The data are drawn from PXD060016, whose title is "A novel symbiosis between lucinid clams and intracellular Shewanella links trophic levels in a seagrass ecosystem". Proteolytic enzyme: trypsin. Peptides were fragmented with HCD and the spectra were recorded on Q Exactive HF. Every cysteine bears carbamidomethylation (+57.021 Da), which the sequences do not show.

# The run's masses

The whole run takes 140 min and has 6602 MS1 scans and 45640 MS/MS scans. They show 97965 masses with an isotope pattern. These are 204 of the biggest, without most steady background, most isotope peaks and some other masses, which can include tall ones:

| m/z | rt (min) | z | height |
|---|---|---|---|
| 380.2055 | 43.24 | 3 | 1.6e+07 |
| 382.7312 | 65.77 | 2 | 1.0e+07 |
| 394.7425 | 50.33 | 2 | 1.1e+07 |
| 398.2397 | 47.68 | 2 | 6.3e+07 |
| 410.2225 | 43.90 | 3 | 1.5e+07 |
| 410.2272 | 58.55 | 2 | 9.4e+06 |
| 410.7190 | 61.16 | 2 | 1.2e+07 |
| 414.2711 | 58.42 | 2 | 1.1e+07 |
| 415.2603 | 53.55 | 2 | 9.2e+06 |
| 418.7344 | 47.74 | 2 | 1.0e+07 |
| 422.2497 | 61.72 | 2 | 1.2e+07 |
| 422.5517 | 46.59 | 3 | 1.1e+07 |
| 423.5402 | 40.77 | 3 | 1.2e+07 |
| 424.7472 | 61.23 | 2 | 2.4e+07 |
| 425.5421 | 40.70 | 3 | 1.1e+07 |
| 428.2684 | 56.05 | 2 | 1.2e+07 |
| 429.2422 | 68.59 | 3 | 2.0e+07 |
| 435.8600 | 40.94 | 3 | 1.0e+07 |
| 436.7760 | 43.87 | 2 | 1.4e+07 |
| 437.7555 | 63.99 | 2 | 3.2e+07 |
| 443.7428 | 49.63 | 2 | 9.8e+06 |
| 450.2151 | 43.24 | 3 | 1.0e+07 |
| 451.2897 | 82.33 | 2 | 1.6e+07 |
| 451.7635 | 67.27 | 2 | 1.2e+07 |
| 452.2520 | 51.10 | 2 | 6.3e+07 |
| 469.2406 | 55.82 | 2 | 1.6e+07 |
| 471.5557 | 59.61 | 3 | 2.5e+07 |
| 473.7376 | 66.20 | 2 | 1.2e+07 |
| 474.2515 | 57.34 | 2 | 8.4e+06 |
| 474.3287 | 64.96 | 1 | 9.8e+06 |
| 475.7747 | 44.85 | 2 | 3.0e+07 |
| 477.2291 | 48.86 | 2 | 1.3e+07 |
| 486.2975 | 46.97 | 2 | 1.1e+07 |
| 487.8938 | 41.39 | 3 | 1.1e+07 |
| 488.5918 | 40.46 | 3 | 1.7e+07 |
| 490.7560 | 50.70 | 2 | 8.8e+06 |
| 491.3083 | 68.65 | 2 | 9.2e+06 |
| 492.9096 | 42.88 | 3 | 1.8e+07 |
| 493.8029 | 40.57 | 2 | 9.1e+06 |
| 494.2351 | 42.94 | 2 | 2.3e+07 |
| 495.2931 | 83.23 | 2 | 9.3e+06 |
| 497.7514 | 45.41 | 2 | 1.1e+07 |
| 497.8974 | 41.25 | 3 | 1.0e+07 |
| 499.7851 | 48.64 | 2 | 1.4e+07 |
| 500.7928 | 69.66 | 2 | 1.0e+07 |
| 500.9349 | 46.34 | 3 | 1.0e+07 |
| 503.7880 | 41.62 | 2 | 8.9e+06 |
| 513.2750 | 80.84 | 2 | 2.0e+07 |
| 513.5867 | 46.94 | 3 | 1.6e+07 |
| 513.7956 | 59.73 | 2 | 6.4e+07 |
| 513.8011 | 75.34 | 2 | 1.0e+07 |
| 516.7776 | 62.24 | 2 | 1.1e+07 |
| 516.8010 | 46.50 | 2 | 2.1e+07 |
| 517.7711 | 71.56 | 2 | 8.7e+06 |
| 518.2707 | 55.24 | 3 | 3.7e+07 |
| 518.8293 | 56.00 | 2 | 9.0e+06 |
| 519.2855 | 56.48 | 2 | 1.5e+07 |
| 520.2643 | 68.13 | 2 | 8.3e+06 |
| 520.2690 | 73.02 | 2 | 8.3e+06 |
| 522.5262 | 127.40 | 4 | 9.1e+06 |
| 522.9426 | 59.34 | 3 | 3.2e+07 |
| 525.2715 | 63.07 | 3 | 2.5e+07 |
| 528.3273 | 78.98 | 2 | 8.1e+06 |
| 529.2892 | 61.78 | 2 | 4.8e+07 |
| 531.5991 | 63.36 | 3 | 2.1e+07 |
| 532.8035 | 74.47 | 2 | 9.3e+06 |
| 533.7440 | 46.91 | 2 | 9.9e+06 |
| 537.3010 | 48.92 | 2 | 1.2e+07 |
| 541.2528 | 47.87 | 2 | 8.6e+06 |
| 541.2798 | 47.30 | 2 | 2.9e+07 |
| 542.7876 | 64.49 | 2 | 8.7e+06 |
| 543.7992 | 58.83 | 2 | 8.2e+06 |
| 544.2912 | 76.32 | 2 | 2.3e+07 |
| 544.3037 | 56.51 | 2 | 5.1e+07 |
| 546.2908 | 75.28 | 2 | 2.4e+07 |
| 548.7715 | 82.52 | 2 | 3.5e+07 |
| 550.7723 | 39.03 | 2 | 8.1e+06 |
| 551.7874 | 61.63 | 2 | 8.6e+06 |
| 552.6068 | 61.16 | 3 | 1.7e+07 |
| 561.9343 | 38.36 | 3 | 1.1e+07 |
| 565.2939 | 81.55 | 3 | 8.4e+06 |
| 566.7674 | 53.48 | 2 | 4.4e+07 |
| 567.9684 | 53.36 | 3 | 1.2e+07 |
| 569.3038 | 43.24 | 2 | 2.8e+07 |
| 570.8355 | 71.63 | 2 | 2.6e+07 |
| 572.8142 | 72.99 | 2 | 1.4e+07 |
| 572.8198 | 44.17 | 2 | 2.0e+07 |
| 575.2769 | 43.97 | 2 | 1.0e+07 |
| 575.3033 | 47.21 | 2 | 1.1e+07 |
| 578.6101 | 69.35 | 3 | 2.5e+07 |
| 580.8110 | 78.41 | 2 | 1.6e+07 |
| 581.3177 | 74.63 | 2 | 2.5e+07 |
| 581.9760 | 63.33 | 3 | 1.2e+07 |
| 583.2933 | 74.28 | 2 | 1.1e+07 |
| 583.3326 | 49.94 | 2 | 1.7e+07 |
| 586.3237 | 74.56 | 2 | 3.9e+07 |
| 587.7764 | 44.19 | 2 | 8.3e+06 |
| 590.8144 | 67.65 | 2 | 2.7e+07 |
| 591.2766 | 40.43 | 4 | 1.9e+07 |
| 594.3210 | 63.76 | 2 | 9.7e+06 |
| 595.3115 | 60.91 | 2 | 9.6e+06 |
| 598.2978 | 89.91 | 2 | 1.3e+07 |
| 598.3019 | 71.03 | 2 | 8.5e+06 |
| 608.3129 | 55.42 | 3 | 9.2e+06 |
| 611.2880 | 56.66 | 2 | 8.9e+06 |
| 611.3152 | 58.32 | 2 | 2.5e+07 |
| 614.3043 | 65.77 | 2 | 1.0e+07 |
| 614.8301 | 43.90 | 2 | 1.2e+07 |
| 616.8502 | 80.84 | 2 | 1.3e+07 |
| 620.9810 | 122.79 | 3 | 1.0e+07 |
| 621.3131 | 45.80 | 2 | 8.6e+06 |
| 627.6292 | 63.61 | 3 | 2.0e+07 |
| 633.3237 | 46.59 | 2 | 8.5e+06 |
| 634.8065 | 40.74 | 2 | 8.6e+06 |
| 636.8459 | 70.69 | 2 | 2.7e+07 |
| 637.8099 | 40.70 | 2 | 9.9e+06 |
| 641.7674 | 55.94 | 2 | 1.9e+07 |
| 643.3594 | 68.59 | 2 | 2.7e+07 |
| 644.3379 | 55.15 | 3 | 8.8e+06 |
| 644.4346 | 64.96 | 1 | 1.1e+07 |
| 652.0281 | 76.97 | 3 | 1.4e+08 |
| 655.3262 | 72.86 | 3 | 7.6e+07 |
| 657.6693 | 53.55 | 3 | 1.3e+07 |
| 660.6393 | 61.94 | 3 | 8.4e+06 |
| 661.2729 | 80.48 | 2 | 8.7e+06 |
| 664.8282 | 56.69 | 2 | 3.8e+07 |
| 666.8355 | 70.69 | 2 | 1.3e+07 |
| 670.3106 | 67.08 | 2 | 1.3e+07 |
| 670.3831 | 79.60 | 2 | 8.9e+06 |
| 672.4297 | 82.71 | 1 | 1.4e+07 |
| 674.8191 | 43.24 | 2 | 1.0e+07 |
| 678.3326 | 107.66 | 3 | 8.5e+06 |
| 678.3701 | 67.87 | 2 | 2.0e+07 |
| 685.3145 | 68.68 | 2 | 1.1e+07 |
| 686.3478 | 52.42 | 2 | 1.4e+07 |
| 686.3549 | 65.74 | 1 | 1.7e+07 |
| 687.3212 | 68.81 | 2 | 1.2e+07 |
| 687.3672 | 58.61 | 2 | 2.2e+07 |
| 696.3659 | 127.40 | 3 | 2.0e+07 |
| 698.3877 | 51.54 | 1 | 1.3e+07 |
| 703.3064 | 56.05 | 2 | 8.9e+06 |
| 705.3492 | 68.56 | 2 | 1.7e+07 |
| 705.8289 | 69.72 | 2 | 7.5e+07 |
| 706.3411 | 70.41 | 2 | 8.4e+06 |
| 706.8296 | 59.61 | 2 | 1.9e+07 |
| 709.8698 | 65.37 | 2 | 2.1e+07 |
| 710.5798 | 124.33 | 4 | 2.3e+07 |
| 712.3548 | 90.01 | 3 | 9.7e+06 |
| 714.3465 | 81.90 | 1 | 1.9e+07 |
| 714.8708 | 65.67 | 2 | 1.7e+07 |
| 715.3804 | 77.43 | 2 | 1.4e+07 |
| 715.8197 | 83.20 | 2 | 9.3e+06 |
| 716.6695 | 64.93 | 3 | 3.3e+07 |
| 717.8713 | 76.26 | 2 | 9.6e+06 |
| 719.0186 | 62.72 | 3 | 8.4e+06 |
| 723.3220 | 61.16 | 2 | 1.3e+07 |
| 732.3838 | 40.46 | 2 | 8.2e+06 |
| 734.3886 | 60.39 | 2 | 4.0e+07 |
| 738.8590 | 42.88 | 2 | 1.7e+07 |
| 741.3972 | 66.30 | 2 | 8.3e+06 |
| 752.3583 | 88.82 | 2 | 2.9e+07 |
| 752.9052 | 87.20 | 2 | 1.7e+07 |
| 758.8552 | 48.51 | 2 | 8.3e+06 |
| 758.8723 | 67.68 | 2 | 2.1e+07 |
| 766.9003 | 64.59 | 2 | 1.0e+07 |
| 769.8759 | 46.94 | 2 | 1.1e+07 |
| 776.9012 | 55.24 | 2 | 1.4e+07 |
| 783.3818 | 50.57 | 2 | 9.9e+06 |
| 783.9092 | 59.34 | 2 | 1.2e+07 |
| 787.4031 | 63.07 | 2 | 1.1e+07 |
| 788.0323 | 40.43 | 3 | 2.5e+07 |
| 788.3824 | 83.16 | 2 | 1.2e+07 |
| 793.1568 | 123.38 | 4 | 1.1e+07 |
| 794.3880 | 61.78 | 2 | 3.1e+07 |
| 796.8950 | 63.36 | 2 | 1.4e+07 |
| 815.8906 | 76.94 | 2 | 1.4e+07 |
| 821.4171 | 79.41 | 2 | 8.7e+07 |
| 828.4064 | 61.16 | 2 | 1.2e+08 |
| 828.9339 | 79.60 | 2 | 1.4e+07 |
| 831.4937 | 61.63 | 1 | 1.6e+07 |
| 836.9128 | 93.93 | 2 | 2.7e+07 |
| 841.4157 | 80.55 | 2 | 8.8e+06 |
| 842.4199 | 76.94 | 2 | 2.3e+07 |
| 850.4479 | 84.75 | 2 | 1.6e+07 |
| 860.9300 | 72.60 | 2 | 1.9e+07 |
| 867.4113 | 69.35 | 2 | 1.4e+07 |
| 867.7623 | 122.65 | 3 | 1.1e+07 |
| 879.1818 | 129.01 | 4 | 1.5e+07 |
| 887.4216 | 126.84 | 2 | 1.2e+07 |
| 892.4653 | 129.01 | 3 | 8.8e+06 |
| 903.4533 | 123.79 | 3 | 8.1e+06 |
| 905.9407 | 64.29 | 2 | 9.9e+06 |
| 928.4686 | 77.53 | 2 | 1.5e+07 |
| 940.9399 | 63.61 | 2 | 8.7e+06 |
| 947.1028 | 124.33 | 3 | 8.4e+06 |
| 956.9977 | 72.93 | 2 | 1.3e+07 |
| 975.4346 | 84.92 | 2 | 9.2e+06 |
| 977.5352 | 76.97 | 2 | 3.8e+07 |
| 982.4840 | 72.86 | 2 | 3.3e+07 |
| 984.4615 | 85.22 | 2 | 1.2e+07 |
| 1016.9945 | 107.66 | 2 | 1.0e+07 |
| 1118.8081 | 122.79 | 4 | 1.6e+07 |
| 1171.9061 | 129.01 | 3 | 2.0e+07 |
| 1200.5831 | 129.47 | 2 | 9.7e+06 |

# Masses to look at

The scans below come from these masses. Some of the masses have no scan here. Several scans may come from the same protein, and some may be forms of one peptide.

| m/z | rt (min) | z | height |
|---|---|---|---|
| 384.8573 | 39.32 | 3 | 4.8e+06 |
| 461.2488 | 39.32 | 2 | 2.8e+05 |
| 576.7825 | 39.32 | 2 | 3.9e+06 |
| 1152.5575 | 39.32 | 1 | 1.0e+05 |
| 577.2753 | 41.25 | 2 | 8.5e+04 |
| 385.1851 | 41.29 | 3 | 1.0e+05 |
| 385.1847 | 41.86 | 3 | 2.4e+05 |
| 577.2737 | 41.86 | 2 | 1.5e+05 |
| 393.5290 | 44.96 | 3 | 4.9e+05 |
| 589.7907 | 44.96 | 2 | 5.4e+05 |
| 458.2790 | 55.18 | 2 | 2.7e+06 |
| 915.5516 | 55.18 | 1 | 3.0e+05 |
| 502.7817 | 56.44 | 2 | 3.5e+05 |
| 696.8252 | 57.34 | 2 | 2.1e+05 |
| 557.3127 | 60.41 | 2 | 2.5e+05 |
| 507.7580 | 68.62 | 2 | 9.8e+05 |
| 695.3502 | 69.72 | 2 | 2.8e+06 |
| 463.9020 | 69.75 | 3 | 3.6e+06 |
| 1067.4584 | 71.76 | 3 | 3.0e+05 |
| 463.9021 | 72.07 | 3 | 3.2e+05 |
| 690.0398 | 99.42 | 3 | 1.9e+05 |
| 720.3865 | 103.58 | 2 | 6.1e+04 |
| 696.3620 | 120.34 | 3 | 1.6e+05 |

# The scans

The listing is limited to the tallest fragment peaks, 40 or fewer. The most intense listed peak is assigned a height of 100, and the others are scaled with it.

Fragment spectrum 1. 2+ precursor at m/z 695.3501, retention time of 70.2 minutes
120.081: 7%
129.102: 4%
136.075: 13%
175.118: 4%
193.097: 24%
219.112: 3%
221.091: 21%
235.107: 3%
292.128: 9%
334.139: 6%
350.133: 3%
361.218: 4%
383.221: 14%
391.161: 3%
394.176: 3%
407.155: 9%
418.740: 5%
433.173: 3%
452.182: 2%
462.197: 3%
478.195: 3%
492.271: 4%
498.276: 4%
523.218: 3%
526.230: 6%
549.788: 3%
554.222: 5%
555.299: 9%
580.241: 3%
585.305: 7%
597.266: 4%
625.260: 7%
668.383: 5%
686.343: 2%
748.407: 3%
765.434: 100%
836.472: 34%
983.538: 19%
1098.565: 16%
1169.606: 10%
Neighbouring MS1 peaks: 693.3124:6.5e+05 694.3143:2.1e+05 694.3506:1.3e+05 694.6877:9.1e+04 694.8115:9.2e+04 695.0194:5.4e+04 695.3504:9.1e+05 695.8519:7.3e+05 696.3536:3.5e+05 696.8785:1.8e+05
Peptide candidates:
1. GYADFAPLGHSVR 99%
From: Adenylyl-sulfate reductase subunit beta (aprB, A0A9E4N5I5, Candidatus Thiodiazotropha)
Fragment ions: [(175.118, "y_1"), (361.218, "y_3"), (498.276, "y_4"), (555.299, "y_5"), (668.383, "y_6"), (765.434, "y_7"), (383.221, "y_7²⁺"), (836.472, "y_8"), (418.740, "y_8²⁺"), (983.538, "y_9"), (492.271, "y_9²⁺"), (1098.565, "y_10"), (549.788, "y_10²⁺"), (1169.606, "y_11"), (585.305, "y_11²⁺"), (221.091, "b_2"), (292.128, "b_3"), (407.155, "b_4"), (554.222, "b_5"), (625.260, "b_6"), (748.407, "y_7-NH3"), (193.097, "a_2"), (526.230, "a_5"), (597.266, "a_6"), (686.343, "precursor-H2O²⁺"), (219.112, "internal FA"), (235.107, "internal YA"), (334.139, "internal ADF"), (350.133, "internal YAD"), (120.081, "imm(F)"), (136.075, "imm(Y)")]

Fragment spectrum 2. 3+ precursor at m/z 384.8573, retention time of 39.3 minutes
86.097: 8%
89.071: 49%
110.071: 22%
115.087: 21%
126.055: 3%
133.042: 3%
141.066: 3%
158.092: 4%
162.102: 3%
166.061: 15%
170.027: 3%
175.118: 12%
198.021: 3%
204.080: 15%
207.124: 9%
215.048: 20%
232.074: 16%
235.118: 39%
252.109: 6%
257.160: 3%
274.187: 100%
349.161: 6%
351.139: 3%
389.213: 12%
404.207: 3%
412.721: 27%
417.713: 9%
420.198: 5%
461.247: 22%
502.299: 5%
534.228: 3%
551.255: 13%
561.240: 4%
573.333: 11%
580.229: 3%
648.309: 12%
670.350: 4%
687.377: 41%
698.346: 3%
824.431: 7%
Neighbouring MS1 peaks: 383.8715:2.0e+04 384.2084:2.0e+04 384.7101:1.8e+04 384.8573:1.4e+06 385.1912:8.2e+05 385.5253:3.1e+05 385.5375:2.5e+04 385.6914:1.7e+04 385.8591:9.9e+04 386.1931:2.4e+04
Peptide candidates:
1. ACPHNAIDVR 99%
From: Adenylyl-sulfate reductase subunit beta (aprB, A0A9E4N5I5, Candidatus Thiodiazotropha)
Fragment ions: [(175.118, "y_1"), (274.187, "y_2"), (389.213, "y_3"), (502.299, "y_4"), (573.333, "y_5"), (687.377, "y_6"), (824.431, "y_7"), (412.721, "y_7²⁺"), (461.247, "y_8²⁺"), (232.074, "b_2"), (580.229, "b_5"), (158.092, "y_1-NH3"), (257.160, "y_2-NH3"), (670.350, "y_6-NH3"), (404.207, "y_7-NH3²⁺"), (204.080, "a_2"), (207.124, "internal PH-CO"), (235.118, "internal PH"), (252.109, "internal HN"), (349.161, "internal PHN"), (420.198, "internal PHNA"), (648.309, "internal PHNAID"), (86.097, "imm(L/I)"), (110.071, "imm(H)"), (133.042, "imm(C(cam))")]

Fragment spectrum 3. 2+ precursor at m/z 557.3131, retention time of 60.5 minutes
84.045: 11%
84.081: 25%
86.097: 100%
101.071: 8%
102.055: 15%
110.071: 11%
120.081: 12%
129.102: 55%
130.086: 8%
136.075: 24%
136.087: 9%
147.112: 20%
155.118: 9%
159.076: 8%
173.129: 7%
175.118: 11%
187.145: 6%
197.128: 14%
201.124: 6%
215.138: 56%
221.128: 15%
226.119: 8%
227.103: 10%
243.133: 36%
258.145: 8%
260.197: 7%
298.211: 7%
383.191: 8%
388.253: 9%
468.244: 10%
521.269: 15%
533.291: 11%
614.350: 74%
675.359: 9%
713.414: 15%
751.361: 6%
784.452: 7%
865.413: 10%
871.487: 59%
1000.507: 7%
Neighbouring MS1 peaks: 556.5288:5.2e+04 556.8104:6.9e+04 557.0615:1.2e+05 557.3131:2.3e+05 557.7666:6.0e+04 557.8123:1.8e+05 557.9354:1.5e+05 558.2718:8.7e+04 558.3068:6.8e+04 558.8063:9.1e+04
Peptide candidates:
1. LESAVPELQK 99%
From: a variant or close relative of Glycine cleavage system transcriptional repressor (JAY77_06010, A0A9E4NWG5, Candidatus Thiodiazotropha)
Fragment ions: [(147.112, "y_1"), (388.253, "y_3"), (614.350, "y_5"), (713.414, "y_6"), (784.452, "y_7"), (871.487, "y_8"), (243.133, "b_2"), (129.102, "y_1-H2O"), (130.086, "y_1-NH3"), (258.145, "y_2-NH3"), (383.191, "b_4-H2O"), (215.138, "a_2"), (159.076, "internal SA"), (197.128, "internal VP"), (227.103, "internal PE"), (468.244, "internal PELQ"), (84.045, "imm(E-H2O)"), (84.081, "imm(K-NH3)"), (86.097, "imm(L/I)"), (101.071, "imm(Q)"), (102.055, "imm(E)")]

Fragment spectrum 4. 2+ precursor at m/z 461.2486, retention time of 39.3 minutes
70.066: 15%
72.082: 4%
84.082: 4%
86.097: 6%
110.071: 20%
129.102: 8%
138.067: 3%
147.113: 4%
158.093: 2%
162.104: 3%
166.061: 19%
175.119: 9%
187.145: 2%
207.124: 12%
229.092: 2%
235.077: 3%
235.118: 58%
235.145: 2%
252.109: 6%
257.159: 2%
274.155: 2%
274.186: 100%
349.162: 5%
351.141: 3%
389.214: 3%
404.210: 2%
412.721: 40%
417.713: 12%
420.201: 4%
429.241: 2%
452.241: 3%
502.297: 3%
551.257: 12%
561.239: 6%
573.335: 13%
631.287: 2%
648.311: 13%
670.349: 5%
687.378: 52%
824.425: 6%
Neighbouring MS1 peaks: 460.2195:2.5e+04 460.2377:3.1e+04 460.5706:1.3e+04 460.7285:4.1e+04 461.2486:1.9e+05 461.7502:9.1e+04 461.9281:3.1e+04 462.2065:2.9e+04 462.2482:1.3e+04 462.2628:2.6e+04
Compared with scan 2, this peptide measures about 231.07 Da lighter. The two peak together, so the shorter may have broken off the longer in the ion source. The peaks in common include that scan's y_1, y_2, y_3, y_4, y_5, y_6 and y_7²⁺. Shifted by that mass: scan 2's b_5 to 349.162 (b_3 here).
Peptide candidates:
1. PHNAIDVR 99%
From: Adenylyl-sulfate reductase subunit beta (aprB, A0A9E4N5I5, Candidatus Thiodiazotropha)
Fragment ions: [(175.119, "y_1"), (274.186, "y_2"), (389.214, "y_3"), (502.297, "y_4"), (573.335, "y_5"), (687.378, "y_6"), (412.721, "y_7²⁺"), (235.118, "b_2"), (349.162, "b_3"), (420.201, "b_4"), (648.311, "b_6"), (158.093, "y_1-NH3"), (257.159, "y_2-NH3"), (670.349, "y_6-NH3"), (404.210, "y_7-NH3²⁺"), (631.287, "b_6-NH3"), (207.124, "a_2"), (452.241, "precursor-H2O²⁺"), (252.109, "internal HN"), (70.066, "imm(P)"), (72.082, "imm(V)"), (86.097, "imm(L/I)"), (110.071, "imm(H)")]

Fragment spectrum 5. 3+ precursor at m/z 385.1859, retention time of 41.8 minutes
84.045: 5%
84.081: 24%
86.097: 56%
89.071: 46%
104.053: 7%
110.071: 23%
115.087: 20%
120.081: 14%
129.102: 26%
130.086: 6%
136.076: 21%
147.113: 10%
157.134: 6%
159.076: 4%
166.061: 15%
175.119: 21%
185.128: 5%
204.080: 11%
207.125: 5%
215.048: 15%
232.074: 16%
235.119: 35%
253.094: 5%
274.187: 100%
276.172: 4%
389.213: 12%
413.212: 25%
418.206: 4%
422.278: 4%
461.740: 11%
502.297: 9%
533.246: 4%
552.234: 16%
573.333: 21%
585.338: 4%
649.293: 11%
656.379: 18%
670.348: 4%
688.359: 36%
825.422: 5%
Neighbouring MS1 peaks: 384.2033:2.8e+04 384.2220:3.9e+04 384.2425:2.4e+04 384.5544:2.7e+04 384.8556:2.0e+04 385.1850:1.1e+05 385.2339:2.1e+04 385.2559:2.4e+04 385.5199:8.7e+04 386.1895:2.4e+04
Against scan 2, this peptide measures about 0.99 Da heavier. The peaks in common include that scan's b_2, y_1, y_2, y_3, y_4 and y_5. Shifted by that mass, divided by the ion's charge: that scan's y_6 to 688.359, y_7 to 825.422, y_7²⁺ to 413.212, y_8²⁺ to 461.740.
Peptide candidates:
1. ACPHN[Deamidated]AIDVR 99%
From: Adenylyl-sulfate reductase subunit beta (aprB, A0A9E4N5I5, Candidatus Thiodiazotropha)
Fragment ions: [(175.119, "y_1"), (274.187, "y_2"), (389.213, "y_3"), (502.297, "y_4"), (573.333, "y_5"), (688.359, "y_6"), (825.422, "y_7"), (413.212, "y_7²⁺"), (461.740, "y_8²⁺"), (232.074, "b_2"), (670.348, "y_6-H2O"), (533.246, "y_9-NH3²⁺"), (204.080, "a_2"), (157.134, "internal AI-CO"), (185.128, "internal AI"), (207.125, "internal PH-CO"), (235.119, "internal PH"), (253.094, "internal HN[Deamidated]"), (649.293, "internal PHN[Deamidated]AID"), (86.097, "imm(L/I)"), (110.071, "imm(H)")]

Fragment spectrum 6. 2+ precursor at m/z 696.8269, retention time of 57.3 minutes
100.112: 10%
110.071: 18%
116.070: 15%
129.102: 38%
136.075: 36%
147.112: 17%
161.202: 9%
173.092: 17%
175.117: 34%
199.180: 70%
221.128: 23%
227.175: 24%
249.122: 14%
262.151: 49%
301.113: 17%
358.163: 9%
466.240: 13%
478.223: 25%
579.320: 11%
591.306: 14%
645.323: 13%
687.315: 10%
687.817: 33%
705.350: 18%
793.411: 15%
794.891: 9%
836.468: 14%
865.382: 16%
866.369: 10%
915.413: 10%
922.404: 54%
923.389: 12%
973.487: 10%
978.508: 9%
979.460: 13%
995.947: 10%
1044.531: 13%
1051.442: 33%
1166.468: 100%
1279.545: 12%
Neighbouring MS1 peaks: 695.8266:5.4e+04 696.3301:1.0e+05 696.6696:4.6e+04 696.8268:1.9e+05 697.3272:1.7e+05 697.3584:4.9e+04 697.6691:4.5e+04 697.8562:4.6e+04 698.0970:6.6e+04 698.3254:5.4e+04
Peptide candidates:
1. ILDEGCNITDSR 99%
From: Glycine cleavage system transcriptional repressor (JAY77_06010, A0A9E4NWG5, Candidatus Thiodiazotropha)
Fragment ions: [(175.117, "y_1"), (262.151, "y_2"), (478.223, "y_4"), (591.306, "y_5"), (705.350, "y_6"), (865.382, "y_7"), (922.404, "y_8"), (1051.442, "y_9"), (1166.468, "y_10"), (1279.545, "y_11"), (227.175, "b_2"), (915.413, "b_8"), (199.180, "a_2"), (687.817, "precursor-H2O²⁺")]

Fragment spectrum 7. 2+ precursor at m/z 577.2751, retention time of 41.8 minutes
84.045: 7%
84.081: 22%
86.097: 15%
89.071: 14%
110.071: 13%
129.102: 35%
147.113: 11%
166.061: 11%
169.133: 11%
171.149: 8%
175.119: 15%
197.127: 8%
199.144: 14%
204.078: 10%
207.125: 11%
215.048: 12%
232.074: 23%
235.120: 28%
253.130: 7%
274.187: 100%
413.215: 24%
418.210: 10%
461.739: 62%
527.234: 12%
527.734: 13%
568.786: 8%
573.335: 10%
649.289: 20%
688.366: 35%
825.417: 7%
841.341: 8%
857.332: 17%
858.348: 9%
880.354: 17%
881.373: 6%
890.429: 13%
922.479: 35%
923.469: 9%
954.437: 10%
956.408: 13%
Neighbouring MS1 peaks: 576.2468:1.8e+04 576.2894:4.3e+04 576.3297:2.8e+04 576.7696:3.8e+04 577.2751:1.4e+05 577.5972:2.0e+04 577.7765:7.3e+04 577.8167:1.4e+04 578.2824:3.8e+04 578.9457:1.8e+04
The same neutral mass as scan 5, at another charge and at about the same time. The peaks in common include scan 5's b_2, y_1, y_2, y_5, y_6, y_7, y_7²⁺ and y_8²⁺.
Peptide candidates:
1. ACPHN[Deamidated]AIDVR 99%
From: Adenylyl-sulfate reductase subunit beta (aprB, A0A9E4N5I5, Candidatus Thiodiazotropha)
Fragment ions: [(175.119, "y_1"), (274.187, "y_2"), (573.335, "y_5"), (688.366, "y_6"), (825.417, "y_7"), (413.215, "y_7²⁺"), (922.479, "y_8"), (461.739, "y_8²⁺"), (232.074, "b_2"), (880.354, "b_8"), (204.078, "a_2"), (207.125, "internal PH-CO"), (235.120, "internal PH"), (649.289, "internal PHN[Deamidated]AID"), (86.097, "imm(L/I)"), (110.071, "imm(H)")]

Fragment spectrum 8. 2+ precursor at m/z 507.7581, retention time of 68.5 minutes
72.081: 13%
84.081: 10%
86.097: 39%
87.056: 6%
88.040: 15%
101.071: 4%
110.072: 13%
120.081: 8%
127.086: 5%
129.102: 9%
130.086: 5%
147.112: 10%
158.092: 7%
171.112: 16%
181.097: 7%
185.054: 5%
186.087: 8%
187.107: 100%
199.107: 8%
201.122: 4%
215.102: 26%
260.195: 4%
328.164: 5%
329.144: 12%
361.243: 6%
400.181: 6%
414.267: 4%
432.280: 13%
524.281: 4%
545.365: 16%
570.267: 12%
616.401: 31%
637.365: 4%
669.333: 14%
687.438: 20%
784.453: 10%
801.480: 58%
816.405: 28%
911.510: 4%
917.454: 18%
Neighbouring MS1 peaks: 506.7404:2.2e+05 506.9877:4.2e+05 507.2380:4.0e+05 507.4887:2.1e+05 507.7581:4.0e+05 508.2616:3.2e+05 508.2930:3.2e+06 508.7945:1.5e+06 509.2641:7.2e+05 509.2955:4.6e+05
Peptide candidates:
1. PTFVYMTR 99%
From: Adenylyl-sulfate reductase subunit beta (aprB, A0A9E4N5I5, Candidatus Thiodiazotropha)
Fragment ions: [(570.267, "y_4"), (669.333, "y_5"), (816.405, "y_6"), (917.454, "y_7"), (199.107, "b_2"), (158.092, "y_1-NH3"), (181.097, "b_2-H2O"), (328.164, "b_3-H2O"), (171.112, "a_2"), (72.081, "imm(V)"), (120.081, "imm(F)")]

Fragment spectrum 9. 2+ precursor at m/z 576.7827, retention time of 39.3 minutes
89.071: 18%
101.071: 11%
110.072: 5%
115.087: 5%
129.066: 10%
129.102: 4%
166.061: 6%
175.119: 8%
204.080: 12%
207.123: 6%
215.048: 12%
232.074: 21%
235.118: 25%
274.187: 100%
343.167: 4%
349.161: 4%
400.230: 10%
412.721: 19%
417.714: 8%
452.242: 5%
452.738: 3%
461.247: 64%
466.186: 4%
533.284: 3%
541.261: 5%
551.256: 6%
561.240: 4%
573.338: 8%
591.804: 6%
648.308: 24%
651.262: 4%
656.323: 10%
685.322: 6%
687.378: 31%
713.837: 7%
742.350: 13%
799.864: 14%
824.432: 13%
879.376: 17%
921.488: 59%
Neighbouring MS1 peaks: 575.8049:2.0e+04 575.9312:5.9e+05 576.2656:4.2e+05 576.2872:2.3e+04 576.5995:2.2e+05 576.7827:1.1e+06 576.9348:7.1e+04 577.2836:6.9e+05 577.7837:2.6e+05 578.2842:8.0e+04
The same neutral mass as scan 2, at another charge and at about the same time. Shared peaks include that scan's b_2, y_1, y_2, y_5, y_6, y_7, y_7²⁺ and y_8²⁺.
Peptide candidates:
1. ACPHNAIDVR 99%
From: Adenylyl-sulfate reductase subunit beta (aprB, A0A9E4N5I5, Candidatus Thiodiazotropha)
Fragment ions: [(175.119, "y_1"), (274.187, "y_2"), (573.338, "y_5"), (687.378, "y_6"), (824.432, "y_7"), (412.721, "y_7²⁺"), (921.488, "y_8"), (461.247, "y_8²⁺"), (541.261, "y_9²⁺"), (232.074, "b_2"), (466.186, "b_4"), (651.262, "b_6"), (879.376, "b_8"), (452.242, "y_8-H2O²⁺"), (452.738, "y_8-NH3²⁺"), (204.080, "a_2"), (207.123, "internal PH-CO"), (235.118, "internal PH"), (349.161, "internal PHN"), (533.284, "internal PHNAI"), (648.308, "internal PHNAID"), (110.072, "imm(H)")]

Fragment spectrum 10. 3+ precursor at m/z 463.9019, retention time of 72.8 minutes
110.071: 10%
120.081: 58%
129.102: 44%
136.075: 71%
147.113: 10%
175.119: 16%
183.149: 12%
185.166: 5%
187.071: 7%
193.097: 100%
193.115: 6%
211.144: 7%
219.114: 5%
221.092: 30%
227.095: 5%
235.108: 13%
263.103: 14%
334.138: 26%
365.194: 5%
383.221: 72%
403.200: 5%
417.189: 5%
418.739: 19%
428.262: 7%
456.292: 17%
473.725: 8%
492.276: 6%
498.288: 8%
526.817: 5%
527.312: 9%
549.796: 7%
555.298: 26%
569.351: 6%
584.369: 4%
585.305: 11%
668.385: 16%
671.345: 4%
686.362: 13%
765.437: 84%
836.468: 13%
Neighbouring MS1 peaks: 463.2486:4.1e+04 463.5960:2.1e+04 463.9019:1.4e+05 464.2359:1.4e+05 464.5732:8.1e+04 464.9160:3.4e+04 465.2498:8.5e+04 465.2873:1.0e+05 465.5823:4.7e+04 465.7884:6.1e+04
Same neutral mass as scan 1, at another charge, but 3 min later. Shared peaks include that scan's y_6, y_7, y_7²⁺, y_8, y_8²⁺, y_9²⁺, y_10²⁺ and y_11²⁺.
Peptide candidates:
1. GYADFAPLGHSVR 99%
From: Adenylyl-sulfate reductase subunit beta (aprB, A0A9E4N5I5, Candidatus Thiodiazotropha)
Fragment ions: [(175.119, "y_1"), (555.298, "y_5"), (668.385, "y_6"), (765.437, "y_7"), (383.221, "y_7²⁺"), (836.468, "y_8"), (418.739, "y_8²⁺"), (492.276, "y_9²⁺"), (549.796, "y_10²⁺"), (585.305, "y_11²⁺"), (221.092, "b_2"), (193.097, "a_2"), (183.149, "internal PL-CO"), (187.071, "internal AD"), (211.144, "internal PL"), (219.114, "internal FA"), (235.108, "internal YA"), (263.103, "internal DF"), (334.138, "internal ADF"), (110.071, "imm(H)"), (120.081, "imm(F)"), (136.075, "imm(Y)")]

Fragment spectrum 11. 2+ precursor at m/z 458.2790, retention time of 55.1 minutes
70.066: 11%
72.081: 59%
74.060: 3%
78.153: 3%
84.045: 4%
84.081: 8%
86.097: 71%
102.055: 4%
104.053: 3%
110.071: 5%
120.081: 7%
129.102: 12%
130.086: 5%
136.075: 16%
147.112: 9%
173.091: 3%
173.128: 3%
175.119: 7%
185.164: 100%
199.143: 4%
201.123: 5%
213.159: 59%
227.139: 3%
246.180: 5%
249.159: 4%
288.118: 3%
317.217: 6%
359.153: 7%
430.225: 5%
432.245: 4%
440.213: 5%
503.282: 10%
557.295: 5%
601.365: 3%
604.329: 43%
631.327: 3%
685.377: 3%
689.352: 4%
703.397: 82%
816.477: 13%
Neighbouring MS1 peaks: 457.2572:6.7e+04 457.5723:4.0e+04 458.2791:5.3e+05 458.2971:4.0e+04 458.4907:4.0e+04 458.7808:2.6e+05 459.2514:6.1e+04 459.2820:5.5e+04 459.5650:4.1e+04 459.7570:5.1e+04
Peptide candidates:
1. VLVTADAVK 99%
From: Large ribosomal subunit protein uL4 (rplD, A0A1S2AL15, Shewanella algae)
Fragment ions: [(147.112, "y_1"), (246.180, "y_2"), (317.217, "y_3"), (432.245, "y_4"), (503.282, "y_5"), (604.329, "y_6"), (703.397, "y_7"), (816.477, "y_8"), (213.159, "b_2"), (129.102, "y_1-H2O"), (130.086, "y_1-NH3"), (185.164, "a_2"), (173.091, "internal TA"), (173.128, "internal VT-CO"), (201.123, "internal VT"), (288.118, "internal TAD"), (359.153, "internal TADA"), (72.081, "imm(V)"), (74.060, "imm(T)"), (84.081, "imm(K-NH3)"), (86.097, "imm(L/I)")]

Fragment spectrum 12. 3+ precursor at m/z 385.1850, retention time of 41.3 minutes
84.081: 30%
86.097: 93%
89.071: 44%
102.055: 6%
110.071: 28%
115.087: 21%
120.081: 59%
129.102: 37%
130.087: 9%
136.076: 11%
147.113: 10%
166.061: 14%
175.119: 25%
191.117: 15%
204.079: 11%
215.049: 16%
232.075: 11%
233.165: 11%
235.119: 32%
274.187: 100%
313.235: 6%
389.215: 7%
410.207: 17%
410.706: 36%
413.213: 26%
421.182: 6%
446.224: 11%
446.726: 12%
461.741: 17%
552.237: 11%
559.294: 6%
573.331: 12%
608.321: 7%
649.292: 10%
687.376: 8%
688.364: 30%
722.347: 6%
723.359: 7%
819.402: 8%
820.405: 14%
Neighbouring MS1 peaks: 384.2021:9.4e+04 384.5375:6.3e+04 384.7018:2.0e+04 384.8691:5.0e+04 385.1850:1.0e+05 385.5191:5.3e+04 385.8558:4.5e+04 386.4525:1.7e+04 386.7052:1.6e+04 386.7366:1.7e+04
The same neutral mass as scan 7, in a different charge state. The peaks in common include scan 7's b_2, y_1, y_2, y_5, y_6, y_7²⁺ and y_8²⁺.
Peptide candidates:
1. ACPHN[Deamidated]AIDVR 98%
From: Adenylyl-sulfate reductase subunit beta (aprB, A0A9E4N5I5, Candidatus Thiodiazotropha)
Fragment ions: [(175.119, "y_1"), (274.187, "y_2"), (389.215, "y_3"), (573.331, "y_5"), (688.364, "y_6"), (413.213, "y_7²⁺"), (461.741, "y_8²⁺"), (232.075, "b_2"), (204.079, "a_2"), (235.119, "internal PH"), (421.182, "internal PHN[Deamidated]A"), (649.292, "internal PHN[Deamidated]AID"), (86.097, "imm(L/I)"), (110.071, "imm(H)")]

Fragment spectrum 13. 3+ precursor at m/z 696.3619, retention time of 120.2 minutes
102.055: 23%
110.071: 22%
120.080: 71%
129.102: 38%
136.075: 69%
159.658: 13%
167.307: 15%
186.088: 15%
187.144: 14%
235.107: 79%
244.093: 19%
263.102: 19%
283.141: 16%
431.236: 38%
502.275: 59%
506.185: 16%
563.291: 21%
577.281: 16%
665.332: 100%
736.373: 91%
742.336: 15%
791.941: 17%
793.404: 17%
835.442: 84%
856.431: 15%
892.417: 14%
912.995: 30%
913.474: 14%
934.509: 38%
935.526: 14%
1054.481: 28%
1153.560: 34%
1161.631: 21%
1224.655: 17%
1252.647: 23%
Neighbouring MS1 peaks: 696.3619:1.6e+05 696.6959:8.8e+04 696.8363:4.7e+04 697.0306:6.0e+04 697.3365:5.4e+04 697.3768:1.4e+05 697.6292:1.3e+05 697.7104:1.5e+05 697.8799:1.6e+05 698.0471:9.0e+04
Peptide candidates:
1. DFNEALVHQVVVAYAANAR 99%
From: Large ribosomal subunit protein uL4 (rplD, A0A1S2AL15, Shewanella algae)
Fragment ions: [(431.236, "y_4"), (502.275, "y_5"), (665.332, "y_6"), (736.373, "y_7"), (835.442, "y_8"), (934.509, "y_9"), (1161.631, "y_11"), (912.995, "y_17²⁺"), (263.102, "b_2"), (506.185, "b_4"), (1054.481, "b_9"), (1153.560, "b_10"), (577.281, "b_10²⁺"), (1252.647, "b_11"), (793.404, "b_14²⁺"), (235.107, "a_2"), (186.088, "internal AN"), (244.093, "internal NE"), (102.055, "imm(E)"), (110.071, "imm(H)"), (120.080, "imm(F)"), (136.075, "imm(Y)")]

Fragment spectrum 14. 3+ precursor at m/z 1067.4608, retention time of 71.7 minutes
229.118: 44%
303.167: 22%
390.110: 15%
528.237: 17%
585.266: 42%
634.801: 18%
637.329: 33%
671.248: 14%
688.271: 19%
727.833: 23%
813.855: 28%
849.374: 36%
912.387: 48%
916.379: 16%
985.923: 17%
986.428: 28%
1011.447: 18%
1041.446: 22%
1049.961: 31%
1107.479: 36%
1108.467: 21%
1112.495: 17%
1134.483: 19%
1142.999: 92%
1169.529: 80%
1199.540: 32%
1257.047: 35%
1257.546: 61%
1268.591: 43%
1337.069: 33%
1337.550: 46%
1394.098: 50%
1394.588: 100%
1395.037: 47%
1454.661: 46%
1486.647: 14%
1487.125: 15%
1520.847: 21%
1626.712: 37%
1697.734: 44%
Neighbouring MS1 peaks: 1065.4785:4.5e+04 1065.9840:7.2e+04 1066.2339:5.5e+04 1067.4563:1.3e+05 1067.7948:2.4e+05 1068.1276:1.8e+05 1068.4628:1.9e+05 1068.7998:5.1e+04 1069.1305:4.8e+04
Peptide candidates:
1. AKNNVYHLECFACQQCMHRFCVGDR 15%
2. DINIEDMVTNCYSAAHTGTPMFSVHM[Oxidation]SVG 15%
3. DINIEDMVTNCYSAAHTGTPM[Oxidation]FSVHMSVG 15%
Fragment ions for the first candidate: [(1337.550, "y_10"), (986.428, "y_15²⁺")]

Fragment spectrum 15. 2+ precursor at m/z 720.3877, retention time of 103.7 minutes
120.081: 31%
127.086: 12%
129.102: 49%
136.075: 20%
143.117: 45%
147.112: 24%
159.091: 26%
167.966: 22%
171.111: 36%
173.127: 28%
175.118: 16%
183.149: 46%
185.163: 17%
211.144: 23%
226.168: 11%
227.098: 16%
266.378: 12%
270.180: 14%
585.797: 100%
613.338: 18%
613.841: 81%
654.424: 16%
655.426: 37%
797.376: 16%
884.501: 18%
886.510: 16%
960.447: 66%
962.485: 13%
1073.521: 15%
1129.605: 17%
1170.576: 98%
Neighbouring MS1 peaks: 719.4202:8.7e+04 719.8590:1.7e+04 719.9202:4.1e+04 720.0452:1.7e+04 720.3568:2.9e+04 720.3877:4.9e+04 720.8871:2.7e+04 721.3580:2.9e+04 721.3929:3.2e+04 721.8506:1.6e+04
Peptide candidates: no confident match

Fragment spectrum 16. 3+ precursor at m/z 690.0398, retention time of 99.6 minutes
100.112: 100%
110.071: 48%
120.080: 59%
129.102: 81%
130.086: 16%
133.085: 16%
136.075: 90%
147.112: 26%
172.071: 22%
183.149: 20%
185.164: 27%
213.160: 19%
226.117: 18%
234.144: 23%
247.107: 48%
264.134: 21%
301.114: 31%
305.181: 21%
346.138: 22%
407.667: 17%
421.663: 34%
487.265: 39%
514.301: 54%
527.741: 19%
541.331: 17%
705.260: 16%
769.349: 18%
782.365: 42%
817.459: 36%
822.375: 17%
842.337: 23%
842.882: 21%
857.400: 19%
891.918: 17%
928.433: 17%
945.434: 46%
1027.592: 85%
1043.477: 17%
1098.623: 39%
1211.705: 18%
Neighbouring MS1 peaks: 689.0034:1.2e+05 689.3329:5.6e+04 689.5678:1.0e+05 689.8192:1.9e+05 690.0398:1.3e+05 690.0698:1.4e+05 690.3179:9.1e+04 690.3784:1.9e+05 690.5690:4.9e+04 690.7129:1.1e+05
Peptide candidates:
1. NGETDLNLLAPITTKPWGK 90%
From: Adenylyl-sulfate reductase subunit beta (aprB, A0A9E4N5I5, Candidatus Thiodiazotropha)
Fragment ions: [(147.112, "y_1"), (487.265, "y_4"), (817.459, "y_7"), (1027.592, "y_9"), (514.301, "y_9²⁺"), (1098.623, "y_10"), (1211.705, "y_11"), (172.071, "b_2"), (301.114, "b_3"), (857.400, "b_8"), (129.102, "y_1-H2O"), (130.086, "y_1-NH3"), (541.331, "internal PITTK")]

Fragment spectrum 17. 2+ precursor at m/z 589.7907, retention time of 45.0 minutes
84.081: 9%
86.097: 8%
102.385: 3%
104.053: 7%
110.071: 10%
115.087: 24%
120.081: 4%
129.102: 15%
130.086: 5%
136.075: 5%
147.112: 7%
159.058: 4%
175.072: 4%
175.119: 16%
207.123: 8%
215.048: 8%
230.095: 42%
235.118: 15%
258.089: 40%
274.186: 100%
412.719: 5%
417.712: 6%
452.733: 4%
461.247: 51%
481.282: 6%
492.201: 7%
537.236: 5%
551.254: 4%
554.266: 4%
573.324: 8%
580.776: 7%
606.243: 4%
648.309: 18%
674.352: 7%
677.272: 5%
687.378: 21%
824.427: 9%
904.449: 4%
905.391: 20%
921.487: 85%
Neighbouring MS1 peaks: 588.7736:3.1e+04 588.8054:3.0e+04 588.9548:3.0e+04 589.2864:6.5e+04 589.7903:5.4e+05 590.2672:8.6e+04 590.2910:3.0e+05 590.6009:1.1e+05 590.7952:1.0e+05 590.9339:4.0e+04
Relative to scan 9, the neutral mass is about 26.02 Da heavier. The peaks in common include that scan's y_1, y_2, y_6, y_7, y_7²⁺, y_8 and y_8²⁺. Moved by the same mass: scan 9's b_2 to 258.089, b_4 to 492.201, b_8 to 905.391.
Peptide candidates:
1. [Delta:H(2)C(2)]-ACPHNAIDVR 85%
From: Adenylyl-sulfate reductase subunit beta (aprB, A0A9E4N5I5, Candidatus Thiodiazotropha)
Fragment ions: [(175.119, "y_1"), (274.186, "y_2"), (687.378, "y_6"), (824.427, "y_7"), (412.719, "y_7²⁺"), (921.487, "y_8"), (461.247, "y_8²⁺"), (258.089, "b_2"), (492.201, "b_4"), (606.243, "b_5"), (905.391, "b_8"), (452.733, "y_8-NH3²⁺"), (230.095, "a_2"), (207.123, "internal PH-CO"), (235.118, "internal PH"), (648.309, "internal PHNAID"), (86.097, "imm(L/I)"), (110.071, "imm(H)")]

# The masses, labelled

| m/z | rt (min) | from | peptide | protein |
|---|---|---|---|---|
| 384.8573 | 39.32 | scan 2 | ACPHNAIDVR | aprB |
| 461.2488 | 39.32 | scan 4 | PHNAIDVR | aprB |
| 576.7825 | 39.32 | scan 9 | ACPHNAIDVR | aprB |
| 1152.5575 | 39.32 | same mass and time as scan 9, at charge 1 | ACPHNAIDVR | aprB |
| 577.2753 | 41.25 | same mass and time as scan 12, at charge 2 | ACPHN[Deamidated]AIDVR | aprB |
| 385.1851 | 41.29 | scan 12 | ACPHN[Deamidated]AIDVR | aprB |
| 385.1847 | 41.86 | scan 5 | ACPHN[Deamidated]AIDVR | aprB |
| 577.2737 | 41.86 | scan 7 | ACPHN[Deamidated]AIDVR | aprB |
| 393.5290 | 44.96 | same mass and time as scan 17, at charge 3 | [Delta:H(2)C(2)]-ACPHNAIDVR | aprB |
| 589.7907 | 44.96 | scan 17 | [Delta:H(2)C(2)]-ACPHNAIDVR | aprB |
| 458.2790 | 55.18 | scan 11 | VLVTADAVK | rplD |
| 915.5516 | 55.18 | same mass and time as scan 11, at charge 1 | VLVTADAVK | rplD |
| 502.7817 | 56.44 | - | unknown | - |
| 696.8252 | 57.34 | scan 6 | ILDEGCNITDSR | Glycine cleavage system transcriptional repressor (A0A9E4NWG5) |
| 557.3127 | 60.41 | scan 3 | LESAVPELQK | a variant or close relative of Glycine cleavage system transcriptional repressor (A0A9E4NWG5) |
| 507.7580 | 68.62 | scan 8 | PTFVYMTR | aprB |
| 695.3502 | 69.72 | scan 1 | GYADFAPLGHSVR | aprB |
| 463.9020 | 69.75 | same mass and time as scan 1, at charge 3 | GYADFAPLGHSVR | aprB |
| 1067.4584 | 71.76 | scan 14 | AKNNVYHLECFACQQCMHRFCVGDR (only a guess) | - |
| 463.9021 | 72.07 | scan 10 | GYADFAPLGHSVR | aprB |
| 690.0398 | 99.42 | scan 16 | NGETDLNLLAPITTKPWGK | aprB |
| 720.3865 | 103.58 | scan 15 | unknown | - |
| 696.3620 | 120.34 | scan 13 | DFNEALVHQVVVAYAANAR | rplD |

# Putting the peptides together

- Scans 1, 2, 4, 5, 7, 8, 9, 10, 12, 16 and 17: 5 peptides of Adenylyl-sulfate reductase subunit beta (aprB, A0A9E4N5I5, Candidatus Thiodiazotropha). These scans cover residues 2-9, 51-73 and 91-109 of its 160 residues.
- Scans 3 and 6: 2 peptides of Glycine cleavage system transcriptional repressor (JAY77_06010, A0A9E4NWG5, Candidatus Thiodiazotropha) or of its close relatives.
- Scans 11 and 13: 2 peptides of Large ribosomal subunit protein uL4 (rplD, A0A1S2AL15, Shewanella algae). These scans cover residues 22-40 and 186-194 of its 201 residues.